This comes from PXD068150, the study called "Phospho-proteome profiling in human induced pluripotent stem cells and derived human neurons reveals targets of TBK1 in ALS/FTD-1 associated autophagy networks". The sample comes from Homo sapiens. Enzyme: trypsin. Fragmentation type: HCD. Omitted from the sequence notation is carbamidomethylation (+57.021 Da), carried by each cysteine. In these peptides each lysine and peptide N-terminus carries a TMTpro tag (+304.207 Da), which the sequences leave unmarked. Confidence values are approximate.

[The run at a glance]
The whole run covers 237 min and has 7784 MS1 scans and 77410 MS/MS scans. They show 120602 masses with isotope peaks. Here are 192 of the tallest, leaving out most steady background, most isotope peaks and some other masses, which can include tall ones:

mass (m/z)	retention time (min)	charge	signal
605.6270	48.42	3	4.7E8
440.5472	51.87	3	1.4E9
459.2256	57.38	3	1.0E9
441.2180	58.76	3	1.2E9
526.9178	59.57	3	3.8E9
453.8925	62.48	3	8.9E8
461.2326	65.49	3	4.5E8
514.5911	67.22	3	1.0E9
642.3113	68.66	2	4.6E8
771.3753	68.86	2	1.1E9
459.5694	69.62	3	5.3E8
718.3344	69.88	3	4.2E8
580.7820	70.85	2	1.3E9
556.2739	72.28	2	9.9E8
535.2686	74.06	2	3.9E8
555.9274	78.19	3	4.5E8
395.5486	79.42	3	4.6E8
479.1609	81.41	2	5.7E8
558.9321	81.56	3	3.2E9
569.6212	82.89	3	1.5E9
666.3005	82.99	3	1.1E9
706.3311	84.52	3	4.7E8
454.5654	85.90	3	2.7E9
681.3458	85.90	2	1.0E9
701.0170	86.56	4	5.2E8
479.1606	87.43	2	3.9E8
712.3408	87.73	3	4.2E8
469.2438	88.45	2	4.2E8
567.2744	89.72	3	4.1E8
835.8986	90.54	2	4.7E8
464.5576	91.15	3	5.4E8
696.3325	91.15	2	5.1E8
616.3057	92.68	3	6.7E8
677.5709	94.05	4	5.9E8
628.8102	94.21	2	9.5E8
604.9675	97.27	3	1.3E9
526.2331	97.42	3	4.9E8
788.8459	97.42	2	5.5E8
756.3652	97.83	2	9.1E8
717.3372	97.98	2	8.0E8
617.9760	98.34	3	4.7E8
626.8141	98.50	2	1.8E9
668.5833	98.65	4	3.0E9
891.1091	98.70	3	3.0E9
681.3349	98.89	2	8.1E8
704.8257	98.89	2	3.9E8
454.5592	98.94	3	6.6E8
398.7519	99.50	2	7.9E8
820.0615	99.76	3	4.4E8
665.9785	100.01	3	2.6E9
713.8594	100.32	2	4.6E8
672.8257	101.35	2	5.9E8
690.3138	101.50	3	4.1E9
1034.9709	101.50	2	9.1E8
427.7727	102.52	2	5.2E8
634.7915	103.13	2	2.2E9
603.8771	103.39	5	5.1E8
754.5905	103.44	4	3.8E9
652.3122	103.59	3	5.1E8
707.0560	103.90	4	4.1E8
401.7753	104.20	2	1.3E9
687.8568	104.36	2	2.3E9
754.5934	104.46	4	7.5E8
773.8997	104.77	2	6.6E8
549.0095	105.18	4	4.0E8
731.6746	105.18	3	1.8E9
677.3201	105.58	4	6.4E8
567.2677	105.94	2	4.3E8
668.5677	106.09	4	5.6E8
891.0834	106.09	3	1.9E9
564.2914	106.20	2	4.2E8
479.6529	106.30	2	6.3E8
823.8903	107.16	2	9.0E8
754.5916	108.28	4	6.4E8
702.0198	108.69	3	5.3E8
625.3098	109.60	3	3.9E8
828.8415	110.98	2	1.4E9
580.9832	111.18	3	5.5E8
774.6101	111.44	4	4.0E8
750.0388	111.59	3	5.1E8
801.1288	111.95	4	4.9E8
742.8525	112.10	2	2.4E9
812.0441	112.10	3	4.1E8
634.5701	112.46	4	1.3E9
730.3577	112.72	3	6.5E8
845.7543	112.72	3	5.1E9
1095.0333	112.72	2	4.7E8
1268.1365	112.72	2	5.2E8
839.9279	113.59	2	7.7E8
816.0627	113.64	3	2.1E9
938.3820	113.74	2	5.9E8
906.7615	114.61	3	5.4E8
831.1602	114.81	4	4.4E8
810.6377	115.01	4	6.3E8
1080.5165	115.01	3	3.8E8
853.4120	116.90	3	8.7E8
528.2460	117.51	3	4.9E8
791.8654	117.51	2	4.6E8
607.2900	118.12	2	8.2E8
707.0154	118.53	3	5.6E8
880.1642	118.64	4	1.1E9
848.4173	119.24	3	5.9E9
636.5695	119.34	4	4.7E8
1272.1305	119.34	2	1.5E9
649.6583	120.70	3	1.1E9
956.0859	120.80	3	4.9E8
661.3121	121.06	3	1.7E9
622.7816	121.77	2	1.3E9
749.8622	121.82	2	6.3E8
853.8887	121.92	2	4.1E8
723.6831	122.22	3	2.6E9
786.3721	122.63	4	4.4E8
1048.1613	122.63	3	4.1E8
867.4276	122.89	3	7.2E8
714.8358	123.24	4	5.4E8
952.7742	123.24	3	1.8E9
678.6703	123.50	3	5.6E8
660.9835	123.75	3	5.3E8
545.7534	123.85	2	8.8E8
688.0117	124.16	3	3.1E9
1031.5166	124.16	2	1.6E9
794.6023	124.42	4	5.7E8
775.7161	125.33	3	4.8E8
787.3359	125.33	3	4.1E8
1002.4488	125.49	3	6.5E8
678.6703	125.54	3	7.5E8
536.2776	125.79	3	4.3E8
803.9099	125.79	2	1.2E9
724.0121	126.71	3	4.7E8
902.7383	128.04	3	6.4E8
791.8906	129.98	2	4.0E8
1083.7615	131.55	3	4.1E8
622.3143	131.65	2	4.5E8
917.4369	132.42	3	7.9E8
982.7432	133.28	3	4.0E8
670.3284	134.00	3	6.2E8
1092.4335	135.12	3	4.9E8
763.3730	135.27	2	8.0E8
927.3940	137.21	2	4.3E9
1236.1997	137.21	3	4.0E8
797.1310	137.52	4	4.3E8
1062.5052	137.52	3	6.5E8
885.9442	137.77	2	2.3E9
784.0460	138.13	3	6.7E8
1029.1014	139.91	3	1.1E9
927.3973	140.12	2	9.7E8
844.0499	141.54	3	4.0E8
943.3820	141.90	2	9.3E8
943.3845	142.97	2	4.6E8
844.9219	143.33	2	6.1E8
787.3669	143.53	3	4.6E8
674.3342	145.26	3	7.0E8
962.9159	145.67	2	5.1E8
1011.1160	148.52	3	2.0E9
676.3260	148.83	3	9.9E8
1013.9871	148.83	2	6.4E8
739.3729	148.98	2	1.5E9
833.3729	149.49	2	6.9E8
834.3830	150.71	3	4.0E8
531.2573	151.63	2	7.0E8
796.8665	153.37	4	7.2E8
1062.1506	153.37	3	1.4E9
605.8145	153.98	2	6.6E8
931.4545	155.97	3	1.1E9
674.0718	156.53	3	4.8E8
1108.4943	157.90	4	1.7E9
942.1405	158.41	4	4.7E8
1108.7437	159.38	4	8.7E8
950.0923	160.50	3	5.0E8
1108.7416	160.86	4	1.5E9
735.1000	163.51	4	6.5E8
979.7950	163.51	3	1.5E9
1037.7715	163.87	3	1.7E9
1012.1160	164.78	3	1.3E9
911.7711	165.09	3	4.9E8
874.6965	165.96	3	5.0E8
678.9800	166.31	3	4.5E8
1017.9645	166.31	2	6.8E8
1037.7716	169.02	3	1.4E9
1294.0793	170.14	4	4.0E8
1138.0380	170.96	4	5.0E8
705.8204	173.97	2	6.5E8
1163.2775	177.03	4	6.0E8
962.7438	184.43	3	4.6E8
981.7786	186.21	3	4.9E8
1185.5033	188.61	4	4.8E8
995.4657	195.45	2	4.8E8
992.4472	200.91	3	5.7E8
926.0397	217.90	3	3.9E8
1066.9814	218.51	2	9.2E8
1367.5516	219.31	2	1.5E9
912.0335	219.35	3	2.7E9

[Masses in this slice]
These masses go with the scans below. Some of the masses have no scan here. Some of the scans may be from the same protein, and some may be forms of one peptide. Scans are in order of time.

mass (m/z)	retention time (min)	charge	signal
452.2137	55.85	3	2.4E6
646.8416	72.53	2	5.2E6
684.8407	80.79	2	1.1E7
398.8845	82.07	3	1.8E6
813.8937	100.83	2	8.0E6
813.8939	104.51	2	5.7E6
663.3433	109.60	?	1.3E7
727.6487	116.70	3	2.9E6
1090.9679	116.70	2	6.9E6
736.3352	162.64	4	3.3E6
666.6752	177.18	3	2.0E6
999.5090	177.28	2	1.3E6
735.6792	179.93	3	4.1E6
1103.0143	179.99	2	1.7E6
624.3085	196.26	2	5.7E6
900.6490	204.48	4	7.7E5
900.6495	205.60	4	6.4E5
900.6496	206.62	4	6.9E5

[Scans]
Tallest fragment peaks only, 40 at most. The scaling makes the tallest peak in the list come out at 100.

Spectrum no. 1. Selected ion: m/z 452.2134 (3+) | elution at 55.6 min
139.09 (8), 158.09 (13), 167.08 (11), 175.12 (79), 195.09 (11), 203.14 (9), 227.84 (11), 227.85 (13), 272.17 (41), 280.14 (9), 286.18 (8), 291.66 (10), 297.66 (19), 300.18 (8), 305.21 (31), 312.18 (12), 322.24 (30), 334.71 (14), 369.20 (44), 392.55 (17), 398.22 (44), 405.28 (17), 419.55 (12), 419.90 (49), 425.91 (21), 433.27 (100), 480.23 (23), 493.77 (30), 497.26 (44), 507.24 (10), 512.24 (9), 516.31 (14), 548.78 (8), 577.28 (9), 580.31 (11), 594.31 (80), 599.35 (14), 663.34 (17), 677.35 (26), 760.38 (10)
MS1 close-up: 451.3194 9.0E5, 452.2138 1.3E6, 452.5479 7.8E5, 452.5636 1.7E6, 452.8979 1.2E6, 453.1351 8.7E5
Peptide: QM(ox)T(ph)PQGHR
Assignment confidence: 99%
From: Inner centromere protein (INCENP, Q9NQS7)
Fragment ions: 433.27 -> b1, 594.31 -> y5, 175.12 -> y1, 497.26 -> y4, 369.20 -> y3, 305.21 -> cleaved tag, 677.35 -> y6-H3PO4, 480.23 -> y4-NH3, 297.66 -> y5++, 405.28 -> a1, 663.34 -> b3-H3PO4, 516.31 -> b2-CH4SO, 158.09 -> y1-NH3, 419.55 -> parent-H3PO4+++, 312.18 -> y2, 580.31 -> b2, 195.09 -> internal GH, 577.28 -> y5-NH3

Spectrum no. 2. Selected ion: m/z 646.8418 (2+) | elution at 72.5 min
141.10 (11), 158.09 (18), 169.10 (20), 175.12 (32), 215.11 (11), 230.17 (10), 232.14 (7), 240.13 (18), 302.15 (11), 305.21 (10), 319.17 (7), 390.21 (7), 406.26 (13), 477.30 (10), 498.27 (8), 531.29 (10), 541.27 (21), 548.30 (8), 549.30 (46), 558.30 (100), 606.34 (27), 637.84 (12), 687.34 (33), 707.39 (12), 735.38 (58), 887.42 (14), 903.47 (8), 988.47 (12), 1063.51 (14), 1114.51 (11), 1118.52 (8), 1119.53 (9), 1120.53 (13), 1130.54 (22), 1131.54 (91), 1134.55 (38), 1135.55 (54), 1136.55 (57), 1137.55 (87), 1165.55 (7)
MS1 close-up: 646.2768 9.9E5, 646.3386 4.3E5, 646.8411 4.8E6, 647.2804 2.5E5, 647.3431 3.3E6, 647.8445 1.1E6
Peptide: TAEEPAASGR
Assignment confidence: 99%
From: Inner centromere protein (INCENP, Q9NQS7)
Fragment ions: 558.30 -> y6, 735.38 -> b4, 687.34 -> y7, 175.12 -> y1, 606.34 -> b3, 541.27 -> y6-NH3, 169.10 -> internal PA, 158.09 -> y1-NH3, 240.13 -> internal PAA, 887.42 -> y9, 406.26 -> b1, 707.39 -> a4, 637.84 -> parent-H2O++, 215.11 -> y2-NH3, 141.10 -> internal PA-CO, 302.15 -> y3-NH3, 477.30 -> b2, 305.21 -> cleaved tag, 903.47 -> b6, 390.21 -> y4, 319.17 -> y3, 232.14 -> y2

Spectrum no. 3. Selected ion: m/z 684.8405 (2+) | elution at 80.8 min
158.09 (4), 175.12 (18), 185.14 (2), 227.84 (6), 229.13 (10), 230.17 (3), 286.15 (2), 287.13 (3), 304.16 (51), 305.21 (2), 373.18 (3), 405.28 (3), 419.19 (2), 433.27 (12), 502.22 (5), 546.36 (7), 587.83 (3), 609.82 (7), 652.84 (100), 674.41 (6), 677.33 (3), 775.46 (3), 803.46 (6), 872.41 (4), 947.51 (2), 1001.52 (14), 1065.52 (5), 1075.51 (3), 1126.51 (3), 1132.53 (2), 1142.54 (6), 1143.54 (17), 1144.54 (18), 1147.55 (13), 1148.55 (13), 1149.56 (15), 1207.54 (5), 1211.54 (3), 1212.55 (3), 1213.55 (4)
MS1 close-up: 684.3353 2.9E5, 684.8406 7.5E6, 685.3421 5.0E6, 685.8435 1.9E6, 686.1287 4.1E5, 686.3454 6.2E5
Peptide: QLQEM(ox)DER
Assignment confidence: 99%
From: Formin-binding protein 1-like (FNBP1L, Q5T0N5)
Fragment ions: 652.84 -> parent-CH4SO++, 304.16 -> y2, 175.12 -> y1, 1001.52 -> b6-CH4SO, 433.27 -> b1, 546.36 -> b2, 674.41 -> b3, 803.46 -> b4, 1065.52 -> b6, 502.22 -> y4-CH4SO, 158.09 -> y1-NH3, 872.41 -> y7-CH4SO, 405.28 -> a1, 287.13 -> y2-NH3, 775.46 -> a4, 419.19 -> y3, 305.21 -> cleaved tag, 286.15 -> y2-H2O

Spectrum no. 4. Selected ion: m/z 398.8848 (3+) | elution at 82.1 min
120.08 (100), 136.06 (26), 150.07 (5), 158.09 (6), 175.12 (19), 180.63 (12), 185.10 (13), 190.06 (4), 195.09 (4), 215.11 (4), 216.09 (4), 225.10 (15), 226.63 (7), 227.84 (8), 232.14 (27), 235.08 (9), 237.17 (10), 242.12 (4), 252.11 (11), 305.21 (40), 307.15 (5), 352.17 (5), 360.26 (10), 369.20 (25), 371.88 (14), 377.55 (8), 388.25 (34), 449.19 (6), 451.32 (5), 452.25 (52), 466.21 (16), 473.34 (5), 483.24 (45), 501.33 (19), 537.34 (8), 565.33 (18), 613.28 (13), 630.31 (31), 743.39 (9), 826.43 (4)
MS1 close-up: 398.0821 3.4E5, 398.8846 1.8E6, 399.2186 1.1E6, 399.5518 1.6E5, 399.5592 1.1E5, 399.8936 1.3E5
Peptide: M(ox)IFNHGR
Assignment confidence: 99%
From: Glomulin (GLMN, Q92990)
Fragment ions: 120.08 -> immonium F, 452.25 -> b1, 483.24 -> y4, 305.21 -> cleaved tag, 630.31 -> y5, 232.14 -> y2, 369.20 -> y3, 175.12 -> y1, 501.33 -> b2-CH4SO, 565.33 -> b2, 466.21 -> y4-NH3, 185.10 -> y3++, 613.28 -> y5-NH3, 252.11 -> internal NH, 743.39 -> y6, 377.55 -> parent-CH4SO+++, 537.34 -> a2, 158.09 -> y1-NH3, 352.17 -> y3-NH3, 307.15 -> y5-NH3++, 195.09 -> internal HG, 242.12 -> y4++, 215.11 -> y2-NH3

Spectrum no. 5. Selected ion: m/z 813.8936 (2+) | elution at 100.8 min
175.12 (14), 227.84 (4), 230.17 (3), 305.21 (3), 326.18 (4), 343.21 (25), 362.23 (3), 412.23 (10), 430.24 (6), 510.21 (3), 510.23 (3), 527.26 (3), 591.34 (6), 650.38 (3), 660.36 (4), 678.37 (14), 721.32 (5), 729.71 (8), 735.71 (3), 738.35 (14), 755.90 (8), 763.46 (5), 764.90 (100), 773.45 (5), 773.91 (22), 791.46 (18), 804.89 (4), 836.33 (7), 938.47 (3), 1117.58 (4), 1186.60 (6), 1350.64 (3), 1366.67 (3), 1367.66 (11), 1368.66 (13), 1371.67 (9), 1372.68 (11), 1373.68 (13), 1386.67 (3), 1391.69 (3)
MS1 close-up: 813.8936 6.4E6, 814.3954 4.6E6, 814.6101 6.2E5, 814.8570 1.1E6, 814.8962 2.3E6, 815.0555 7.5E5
Peptide: GTQSIPNDS(ph)PAR
Assignment confidence: 99%
From: Coordinator of PRMT5 and differentiation stimulator (COPRS, Q9NQ92)
Fragment ions: 764.90 -> parent-H3PO4++, 343.21 -> y3, 791.46 -> b5, 738.35 -> y7-H3PO4, 175.12 -> y1, 678.37 -> b4, 412.23 -> y4-H3PO4, 836.33 -> y7, 591.34 -> b3, 1186.60 -> b9-H3PO4, 773.45 -> b5-H2O, 763.46 -> a5, 1117.58 -> b8, 326.18 -> y3-NH3, 804.89 -> parent-H2O++, 660.36 -> b4-H2O, 510.21 -> y4, 650.38 -> a4, 938.47 -> y9-H3PO4, 362.23 -> b1, 527.26 -> y5-H3PO4, 305.21 -> cleaved tag

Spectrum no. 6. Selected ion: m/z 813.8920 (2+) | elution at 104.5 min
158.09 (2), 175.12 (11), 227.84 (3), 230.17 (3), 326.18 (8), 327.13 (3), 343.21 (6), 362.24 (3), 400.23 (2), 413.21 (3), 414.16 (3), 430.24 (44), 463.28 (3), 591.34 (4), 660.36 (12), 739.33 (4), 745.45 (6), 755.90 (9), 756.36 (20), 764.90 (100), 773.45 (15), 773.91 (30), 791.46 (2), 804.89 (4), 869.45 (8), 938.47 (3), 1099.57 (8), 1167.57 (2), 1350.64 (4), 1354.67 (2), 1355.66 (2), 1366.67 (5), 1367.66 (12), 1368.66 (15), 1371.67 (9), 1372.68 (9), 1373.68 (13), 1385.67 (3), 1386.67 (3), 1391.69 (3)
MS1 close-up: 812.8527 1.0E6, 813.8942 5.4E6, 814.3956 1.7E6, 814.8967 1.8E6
Same precursor as scan 5, but 4 min later. A modification may sit on another residue here, which would move the fragments between the two sites. Shared peaks include that scan's b1, b3, y1 and y3.
Peptide: GTQS(ph)IPNDSPAR
Assignment confidence: 99%
From: Coordinator of PRMT5 and differentiation stimulator (COPRS, Q9NQ92)
Fragment ions: 764.90 -> parent-H3PO4++, 430.24 -> y4, 756.36 -> y7, 773.45 -> b5-H3PO4, 660.36 -> b4-H3PO4, 175.12 -> y1, 326.18 -> y3-NH3, 869.45 -> y8, 1099.57 -> b8-H3PO4, 343.21 -> y3, 739.33 -> y7-NH3, 804.89 -> parent-H2O++, 591.34 -> b3, 463.28 -> b2, 327.13 -> internal PND, 362.24 -> b1, 414.16 -> internal PNDS, 413.21 -> y4-NH3, 938.47 -> y9-H3PO4, 158.09 -> y1-NH3, 1167.57 -> y11-H3PO4

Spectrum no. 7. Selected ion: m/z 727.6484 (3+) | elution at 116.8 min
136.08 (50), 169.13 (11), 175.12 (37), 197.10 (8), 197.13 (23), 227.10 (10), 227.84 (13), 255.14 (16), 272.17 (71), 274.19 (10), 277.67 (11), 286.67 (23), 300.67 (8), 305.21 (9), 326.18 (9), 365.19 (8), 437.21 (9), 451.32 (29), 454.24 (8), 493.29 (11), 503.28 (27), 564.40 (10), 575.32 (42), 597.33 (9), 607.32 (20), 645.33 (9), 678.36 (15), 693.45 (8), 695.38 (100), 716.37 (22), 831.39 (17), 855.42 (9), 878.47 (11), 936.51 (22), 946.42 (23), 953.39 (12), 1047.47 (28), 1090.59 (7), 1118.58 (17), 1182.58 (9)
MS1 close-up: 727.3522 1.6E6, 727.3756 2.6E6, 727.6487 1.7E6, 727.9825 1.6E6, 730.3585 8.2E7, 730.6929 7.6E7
Peptide: ES(ph)PEGSYTDDANQEVR
Assignment confidence: 99%
From: Formin-binding protein 1-like (FNBP1L, Q5T0N5)
Fragment ions: 136.08 -> immonium Y, 175.12 -> y1, 1047.47 -> y9, 503.28 -> b2-H3PO4, 946.42 -> y8, 716.37 -> y6, 831.39 -> y7, 953.39 -> b6-H2O, 274.19 -> y2, 305.21 -> cleaved tag, 645.33 -> y5

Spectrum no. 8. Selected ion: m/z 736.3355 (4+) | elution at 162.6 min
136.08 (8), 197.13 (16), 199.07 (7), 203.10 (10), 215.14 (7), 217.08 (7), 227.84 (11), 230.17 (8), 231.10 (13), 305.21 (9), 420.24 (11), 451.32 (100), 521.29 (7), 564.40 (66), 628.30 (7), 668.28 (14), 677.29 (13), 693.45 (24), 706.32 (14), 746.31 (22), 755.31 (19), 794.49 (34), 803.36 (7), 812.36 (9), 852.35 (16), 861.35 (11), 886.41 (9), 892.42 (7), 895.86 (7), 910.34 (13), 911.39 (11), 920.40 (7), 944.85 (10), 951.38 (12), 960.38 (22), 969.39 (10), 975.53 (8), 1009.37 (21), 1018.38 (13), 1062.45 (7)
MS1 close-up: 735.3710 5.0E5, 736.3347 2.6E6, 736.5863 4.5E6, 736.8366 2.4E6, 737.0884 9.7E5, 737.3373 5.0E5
Peptide: DTYSDRS(ph)GSSS(ph)PDSEITELK
Assignment confidence: 45%
Alternatives: DTYSDRSGS(ph)SS(ph)PDSEITELK [30%]; DTYSDRS(ph)GSS(ph)SPDSEITELK [10%]; DTYSDRSGS(ph)S(ph)SPDSEITELK [5%]
The peaks do not settle the modification site.
From: CTP synthase 1 (CTPS1, P17812)
Fragment ions (top candidate): 451.32 -> y1, 564.40 -> y2, 794.49 -> y4, 693.45 -> y3, 1009.37 -> b15-H2O++, 755.31 -> b11-H3PO4++, 197.13 -> internal IT-H2O, 668.28 -> b9-H2O++, 910.34 -> b13++, 677.29 -> b9++, 1018.38 -> b15++, 231.10 -> internal TE, 861.35 -> b13-H3PO4++, 420.24 -> b1, 944.85 -> b14-H2O++, 203.10 -> internal TE-CO, 969.39 -> b15-H3PO4++, 886.41 -> b5, 305.21 -> cleaved tag, 136.08 -> immonium Y, 215.14 -> internal IT, 521.29 -> b2, 217.08 -> internal SE, 199.07 -> internal SE-H2O, 628.30 -> b9-H3PO4++

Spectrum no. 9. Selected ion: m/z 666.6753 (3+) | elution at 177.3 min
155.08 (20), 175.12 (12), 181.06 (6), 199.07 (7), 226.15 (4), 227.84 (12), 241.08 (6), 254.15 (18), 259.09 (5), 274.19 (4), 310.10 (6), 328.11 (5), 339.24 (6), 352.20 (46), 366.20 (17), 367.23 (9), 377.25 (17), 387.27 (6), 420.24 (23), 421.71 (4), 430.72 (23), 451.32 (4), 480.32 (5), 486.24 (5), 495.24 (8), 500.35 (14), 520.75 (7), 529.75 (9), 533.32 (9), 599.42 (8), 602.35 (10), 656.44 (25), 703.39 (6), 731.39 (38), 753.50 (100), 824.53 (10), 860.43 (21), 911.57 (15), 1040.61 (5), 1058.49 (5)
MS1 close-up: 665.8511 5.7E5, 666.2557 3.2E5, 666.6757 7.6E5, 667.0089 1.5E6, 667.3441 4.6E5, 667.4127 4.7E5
Peptide: DIS(ph)EEESAPGVLIVR
Assignment confidence: 99%
From: Zinc finger protein 892 (ZNF892, A0A087WUV0)
Fragment ions: 753.50 -> y7, 731.39 -> b4-H3PO4, 656.44 -> y6, 420.24 -> b1, 860.43 -> b5-H3PO4, 155.08 -> internal PG, 254.15 -> internal PGV, 377.25 -> y7++, 911.57 -> y9, 500.35 -> y4, 175.12 -> y1, 602.35 -> b3-H3PO4, 824.53 -> y8, 367.23 -> internal PGVL, 533.32 -> b2, 599.42 -> y5, 241.08 -> internal EE-H2O, 387.27 -> y3, 480.32 -> internal PGVLI, 1040.61 -> y10, 259.09 -> internal EE, 274.19 -> y2

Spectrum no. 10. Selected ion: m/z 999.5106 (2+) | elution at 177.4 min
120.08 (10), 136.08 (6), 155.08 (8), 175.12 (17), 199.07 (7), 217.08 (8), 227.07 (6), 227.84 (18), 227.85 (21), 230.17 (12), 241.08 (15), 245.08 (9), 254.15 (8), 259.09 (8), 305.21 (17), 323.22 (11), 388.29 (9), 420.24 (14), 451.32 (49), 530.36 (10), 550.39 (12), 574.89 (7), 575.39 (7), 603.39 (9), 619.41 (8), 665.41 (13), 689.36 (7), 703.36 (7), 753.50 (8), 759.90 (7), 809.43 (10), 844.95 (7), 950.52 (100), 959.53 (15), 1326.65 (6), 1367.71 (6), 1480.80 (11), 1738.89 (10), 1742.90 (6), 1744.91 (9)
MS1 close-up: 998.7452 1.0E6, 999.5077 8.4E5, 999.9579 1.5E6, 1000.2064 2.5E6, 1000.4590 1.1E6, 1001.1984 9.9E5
The same neutral mass as scan 9, in a different charge state and at about the same time. A modification may sit on another residue here, which would move the fragments between the two sites. Recurring here: that scan's b1, y1 and y7.
Peptide: DISEEES(ph)APGVLIVR
Assignment confidence: 55%
Alternatives: DIS(ph)EEESAPGVLIVR [30%]
The peaks do not settle the modification site.
From: Zinc finger protein 892 (ZNF892, A0A087WUV0)
Fragment ions (top candidate): 950.52 -> parent-H3PO4++, 175.12 -> y1, 305.21 -> cleaved tag, 420.24 -> b1, 1480.80 -> y14-H3PO4, 254.15 -> internal PGV, 753.50 -> y7, 1367.71 -> y13-H3PO4

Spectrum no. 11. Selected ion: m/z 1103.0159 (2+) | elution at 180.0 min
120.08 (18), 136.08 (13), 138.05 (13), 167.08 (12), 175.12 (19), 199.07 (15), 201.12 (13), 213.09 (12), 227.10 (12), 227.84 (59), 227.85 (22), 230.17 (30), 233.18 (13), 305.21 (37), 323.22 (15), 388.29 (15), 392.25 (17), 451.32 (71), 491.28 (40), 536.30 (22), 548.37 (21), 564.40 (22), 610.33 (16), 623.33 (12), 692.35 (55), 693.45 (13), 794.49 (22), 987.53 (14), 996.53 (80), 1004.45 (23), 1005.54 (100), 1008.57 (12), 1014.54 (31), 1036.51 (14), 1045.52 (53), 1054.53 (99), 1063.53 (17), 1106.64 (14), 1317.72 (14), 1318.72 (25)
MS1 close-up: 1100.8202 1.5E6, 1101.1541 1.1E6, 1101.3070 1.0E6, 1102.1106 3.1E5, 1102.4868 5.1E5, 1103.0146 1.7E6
Peptide: SGSSS(ph)PDS(ph)EITELK
Assignment confidence: 95%
From: CTP synthase 1 (CTPS1, P17812)
Fragment ions: 451.32 -> y1, 692.35 -> b5-H3PO4, 305.21 -> cleaved tag, 564.40 -> y2, 536.30 -> b3, 794.49 -> y4, 392.25 -> b1, 1317.72 -> y9-H3PO4, 693.45 -> y3, 623.33 -> b4

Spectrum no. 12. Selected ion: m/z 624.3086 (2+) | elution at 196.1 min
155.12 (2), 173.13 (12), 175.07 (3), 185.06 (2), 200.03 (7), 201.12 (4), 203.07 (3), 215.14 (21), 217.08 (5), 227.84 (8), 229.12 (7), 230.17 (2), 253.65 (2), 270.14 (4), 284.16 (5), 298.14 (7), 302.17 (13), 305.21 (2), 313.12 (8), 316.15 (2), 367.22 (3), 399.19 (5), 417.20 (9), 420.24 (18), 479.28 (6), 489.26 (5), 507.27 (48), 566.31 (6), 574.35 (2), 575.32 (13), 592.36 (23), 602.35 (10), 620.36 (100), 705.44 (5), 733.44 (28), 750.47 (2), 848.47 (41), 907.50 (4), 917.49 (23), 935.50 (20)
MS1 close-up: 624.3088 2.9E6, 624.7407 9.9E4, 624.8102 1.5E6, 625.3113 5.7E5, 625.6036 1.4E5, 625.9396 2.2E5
Peptide: DSLIDSLT(ph)
Assignment confidence: 99%
From: Eukaryotic translation initiation factor 6 (EIF6, P56537)
Fragment ions: 620.36 -> b3, 507.27 -> b2, 848.47 -> b5, 733.44 -> b4, 592.36 -> a3, 917.49 -> b6-H2O, 215.14 -> y2-H3PO4, 935.50 -> b6, 420.24 -> b1, 302.17 -> y3-H3PO4, 575.32 -> parent-H3PO4++, 173.13 -> internal SL-CO, 602.35 -> b3-H2O, 417.20 -> y4-H3PO4, 313.12 -> y2, 200.03 -> y1, 229.12 -> internal ID, 298.14 -> internal IDS-H2O, 479.28 -> a2, 489.26 -> b2-H2O, 705.44 -> a4, 201.12 -> internal SL, 907.50 -> a6, 175.07 -> internal DS-CO, 203.07 -> internal DS, 185.06 -> internal DS-H2O, 316.15 -> internal IDS, 305.21 -> cleaved tag

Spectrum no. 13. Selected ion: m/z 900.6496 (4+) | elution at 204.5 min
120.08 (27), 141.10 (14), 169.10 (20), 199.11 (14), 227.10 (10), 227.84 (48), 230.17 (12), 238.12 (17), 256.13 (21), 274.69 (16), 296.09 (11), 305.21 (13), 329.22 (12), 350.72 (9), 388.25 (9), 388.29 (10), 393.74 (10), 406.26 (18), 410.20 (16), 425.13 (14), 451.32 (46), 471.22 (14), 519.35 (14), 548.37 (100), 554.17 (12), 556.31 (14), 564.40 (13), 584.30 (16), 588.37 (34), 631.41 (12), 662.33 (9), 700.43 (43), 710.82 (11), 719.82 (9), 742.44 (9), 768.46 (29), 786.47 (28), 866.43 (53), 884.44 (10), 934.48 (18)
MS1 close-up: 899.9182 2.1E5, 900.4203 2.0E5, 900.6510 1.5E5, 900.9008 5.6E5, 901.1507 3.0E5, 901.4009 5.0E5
Peptide: TLS(ph)PTPASATAPTSQGIPTS(ph)DEES(ph)T(ph)PK
Assignment confidence: 30%
Alternatives: TLS(ph)PTPASATAPTSQGIPT(ph)S(ph)DEEST(ph)PK [25%]; TLS(ph)PTPASATAPTSQGIPT(ph)SDEES(ph)T(ph)PK [15%]
The peaks do not settle the modification site.
From: Inner centromere protein (INCENP, Q9NQS7), if the peptide is right
Fragment ions (top candidate): 548.37 -> y2, 866.43 -> b5-H2O, 451.32 -> y1, 588.37 -> b3-H3PO4, 786.47 -> b5-H3PO4, 256.13 -> internal PAS, 169.10 -> internal PA, 406.26 -> b1, 238.12 -> internal PAS-H2O, 584.30 -> internal PTSQGI, 274.69 -> y2++, 199.11 -> internal PT, 471.22 -> internal PTSQG, 519.35 -> b2, 141.10 -> internal PA-CO, 305.21 -> cleaved tag, 631.41 -> y3-H3PO4, 884.44 -> b5

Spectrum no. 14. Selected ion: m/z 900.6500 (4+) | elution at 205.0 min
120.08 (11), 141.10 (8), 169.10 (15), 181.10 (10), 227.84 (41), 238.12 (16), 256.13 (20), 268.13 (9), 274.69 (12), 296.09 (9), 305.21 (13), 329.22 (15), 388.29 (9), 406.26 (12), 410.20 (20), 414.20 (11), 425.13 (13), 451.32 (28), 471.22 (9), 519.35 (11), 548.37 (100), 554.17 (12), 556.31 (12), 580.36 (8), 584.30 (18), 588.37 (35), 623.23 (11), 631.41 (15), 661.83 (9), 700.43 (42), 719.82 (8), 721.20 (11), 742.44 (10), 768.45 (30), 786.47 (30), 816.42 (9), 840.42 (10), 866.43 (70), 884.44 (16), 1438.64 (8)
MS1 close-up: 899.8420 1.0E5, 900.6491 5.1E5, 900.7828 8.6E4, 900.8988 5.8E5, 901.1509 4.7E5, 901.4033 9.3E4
Peptide: TLS(ph)PTPAS(ph)ATAPTSQGIPTS(ph)DEEST(ph)PK
Assignment confidence: 30%
Alternatives: TLS(ph)PTPASATAPTS(ph)QGIPTS(ph)DEEST(ph)PK [20%]; TLS(ph)PTPASAT(ph)APTSQGIPTS(ph)DEEST(ph)PK [10%]; TLS(ph)PTPASATAPT(ph)SQGIPTS(ph)DEEST(ph)PK [10%]
The peaks do not settle the modification site.
From: Inner centromere protein (INCENP, Q9NQS7), if the peptide is right
Fragment ions (top candidate): 548.37 -> y2, 866.43 -> b5-H2O, 588.37 -> b3-H3PO4, 786.47 -> b5-H3PO4, 451.32 -> y1, 584.30 -> internal PTSQGI, 884.44 -> b5, 169.10 -> internal PA, 631.41 -> y3-H3PO4, 305.21 -> cleaved tag, 406.26 -> b1, 274.69 -> y2++, 414.20 -> internal PTSQ, 519.35 -> b2, 471.22 -> internal PTSQG, 816.42 -> y4, 141.10 -> internal PA-CO

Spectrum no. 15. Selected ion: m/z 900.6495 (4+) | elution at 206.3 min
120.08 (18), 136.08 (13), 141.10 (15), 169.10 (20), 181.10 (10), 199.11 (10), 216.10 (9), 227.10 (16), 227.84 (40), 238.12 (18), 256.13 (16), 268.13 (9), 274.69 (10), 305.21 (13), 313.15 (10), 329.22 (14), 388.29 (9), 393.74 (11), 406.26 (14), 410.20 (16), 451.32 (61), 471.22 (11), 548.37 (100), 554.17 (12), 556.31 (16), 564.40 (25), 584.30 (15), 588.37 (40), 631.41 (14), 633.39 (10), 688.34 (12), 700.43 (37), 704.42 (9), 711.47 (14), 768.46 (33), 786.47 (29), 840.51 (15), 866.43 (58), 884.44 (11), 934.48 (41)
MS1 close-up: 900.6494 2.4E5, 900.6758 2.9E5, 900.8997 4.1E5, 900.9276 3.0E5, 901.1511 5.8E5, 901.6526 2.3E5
Peptide: TLS(ph)PTPASATAPTSQGIPTS(ph)DEES(ph)T(ph)PK
Assignment confidence: 25%
Alternatives: TLS(ph)PTPASATAPTSQGIPT(ph)S(ph)DEEST(ph)PK [15%]; TLS(ph)PTPASATAPTSQGIPT(ph)SDEES(ph)T(ph)PK [10%]
The peaks do not settle the modification site.
From: Inner centromere protein (INCENP, Q9NQS7), if the peptide is right
Fragment ions (top candidate): 548.37 -> y2, 451.32 -> y1, 866.43 -> b5-H2O, 588.37 -> b3-H3PO4, 786.47 -> b5-H3PO4, 238.12 -> internal PAS-H2O, 256.13 -> internal PAS, 584.30 -> internal PTSQGI, 406.26 -> b1, 631.41 -> y3-H3PO4, 305.21 -> cleaved tag, 884.44 -> b5, 471.22 -> internal PTSQG, 274.69 -> y2++

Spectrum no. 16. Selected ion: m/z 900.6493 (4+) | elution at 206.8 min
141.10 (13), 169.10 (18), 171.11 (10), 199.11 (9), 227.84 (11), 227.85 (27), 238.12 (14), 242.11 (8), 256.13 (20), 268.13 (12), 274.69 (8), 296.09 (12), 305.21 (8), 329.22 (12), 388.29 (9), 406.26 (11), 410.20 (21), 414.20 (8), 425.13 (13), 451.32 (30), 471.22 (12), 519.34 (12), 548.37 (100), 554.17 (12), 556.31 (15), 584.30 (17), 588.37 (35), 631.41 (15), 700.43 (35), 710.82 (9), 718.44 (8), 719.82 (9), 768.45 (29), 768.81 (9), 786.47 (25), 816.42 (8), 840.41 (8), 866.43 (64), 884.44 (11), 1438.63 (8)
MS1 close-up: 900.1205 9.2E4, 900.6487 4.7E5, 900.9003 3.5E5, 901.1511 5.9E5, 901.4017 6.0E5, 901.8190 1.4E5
Peptide: TLS(ph)PTPAS(ph)ATAPTS(ph)QGIPTSDEEST(ph)PK
Assignment confidence: 20%
Alternatives: TLS(ph)PTPAS(ph)ATAPTSQGIPTS(ph)DEEST(ph)PK [15%]; TLS(ph)PTPAS(ph)AT(ph)APTSQGIPTSDEEST(ph)PK [10%]; TLS(ph)PTPAS(ph)ATAPT(ph)SQGIPTSDEEST(ph)PK [10%]
The peaks do not settle the modification site.
From: Inner centromere protein (INCENP, Q9NQS7), if the peptide is right
Fragment ions (top candidate): 548.37 -> y2, 866.43 -> b5-H2O, 588.37 -> b3-H3PO4, 451.32 -> y1, 786.47 -> b5-H3PO4, 169.10 -> internal PA, 631.41 -> y3-H3PO4, 141.10 -> internal PA-CO, 519.34 -> b2, 406.26 -> b1, 884.44 -> b5, 171.11 -> internal GI, 199.11 -> internal PT, 305.21 -> cleaved tag, 274.69 -> y2++, 816.42 -> y4, 718.44 -> y4-H3PO4

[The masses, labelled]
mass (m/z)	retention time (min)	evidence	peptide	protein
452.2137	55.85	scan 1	QM(ox)T(ph)PQGHR	INCENP
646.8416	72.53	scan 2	TAEEPAASGR	INCENP
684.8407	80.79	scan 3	QLQEM(ox)DER	FNBP1L
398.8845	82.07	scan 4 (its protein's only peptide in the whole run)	M(ox)IFNHGR	GLMN (rests on one peptide)
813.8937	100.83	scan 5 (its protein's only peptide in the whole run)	GTQSIPNDS(ph)PAR	COPRS (rests on one peptide)
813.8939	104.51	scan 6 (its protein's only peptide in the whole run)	GTQS(ph)IPNDSPAR	COPRS (rests on one peptide)
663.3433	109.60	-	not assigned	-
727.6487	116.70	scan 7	ES(ph)PEGSYTDDANQEVR	FNBP1L
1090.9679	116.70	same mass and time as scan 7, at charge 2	ES(ph)PEGSYTDDANQEVR	FNBP1L
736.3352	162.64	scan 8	DTYSDRS(ph)GSSS(ph)PDSEITELK (site uncertain)	CTPS1
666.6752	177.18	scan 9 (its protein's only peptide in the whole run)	DIS(ph)EEESAPGVLIVR	ZNF892 (rests on one peptide)
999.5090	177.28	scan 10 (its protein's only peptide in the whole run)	DISEEES(ph)APGVLIVR (site uncertain)	ZNF892 (rests on one peptide)
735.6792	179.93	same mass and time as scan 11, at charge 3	SGSSS(ph)PDS(ph)EITELK	CTPS1
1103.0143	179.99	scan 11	SGSSS(ph)PDS(ph)EITELK	CTPS1
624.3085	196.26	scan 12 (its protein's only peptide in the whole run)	DSLIDSLT(ph)	EIF6 (rests on one peptide)
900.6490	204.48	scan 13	TLS(ph)PTPASATAPTSQGIPTS(ph)DEES(ph)T(ph)PK (only a guess)	INCENP, if the peptide is right
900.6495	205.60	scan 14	TLS(ph)PTPAS(ph)ATAPTSQGIPTS(ph)DEEST(ph)PK (only a guess)	INCENP, if the peptide is right
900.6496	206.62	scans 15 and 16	TLS(ph)PTPASATAPTSQGIPTS(ph)DEES(ph)T(ph)PK (only a guess)	INCENP, if the peptide is right

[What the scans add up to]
- Scans 1 and 2: 2 peptides of Inner centromere protein (INCENP, Q9NQS7). These scans cover residues 343-352 and 805-812 of its 918 residues. Scans 13, 14, 15 and 16 may belong here too.
- Scans 3 and 7: 2 peptides of Formin-binding protein 1-like (FNBP1L, Q5T0N5). These scans cover residues 214-221 and 500-515 of its 605 residues.
- Scans 8 and 11: 2 peptides of CTP synthase 1 (CTPS1, P17812). These scans cover residues 565-584 of its 591 residues.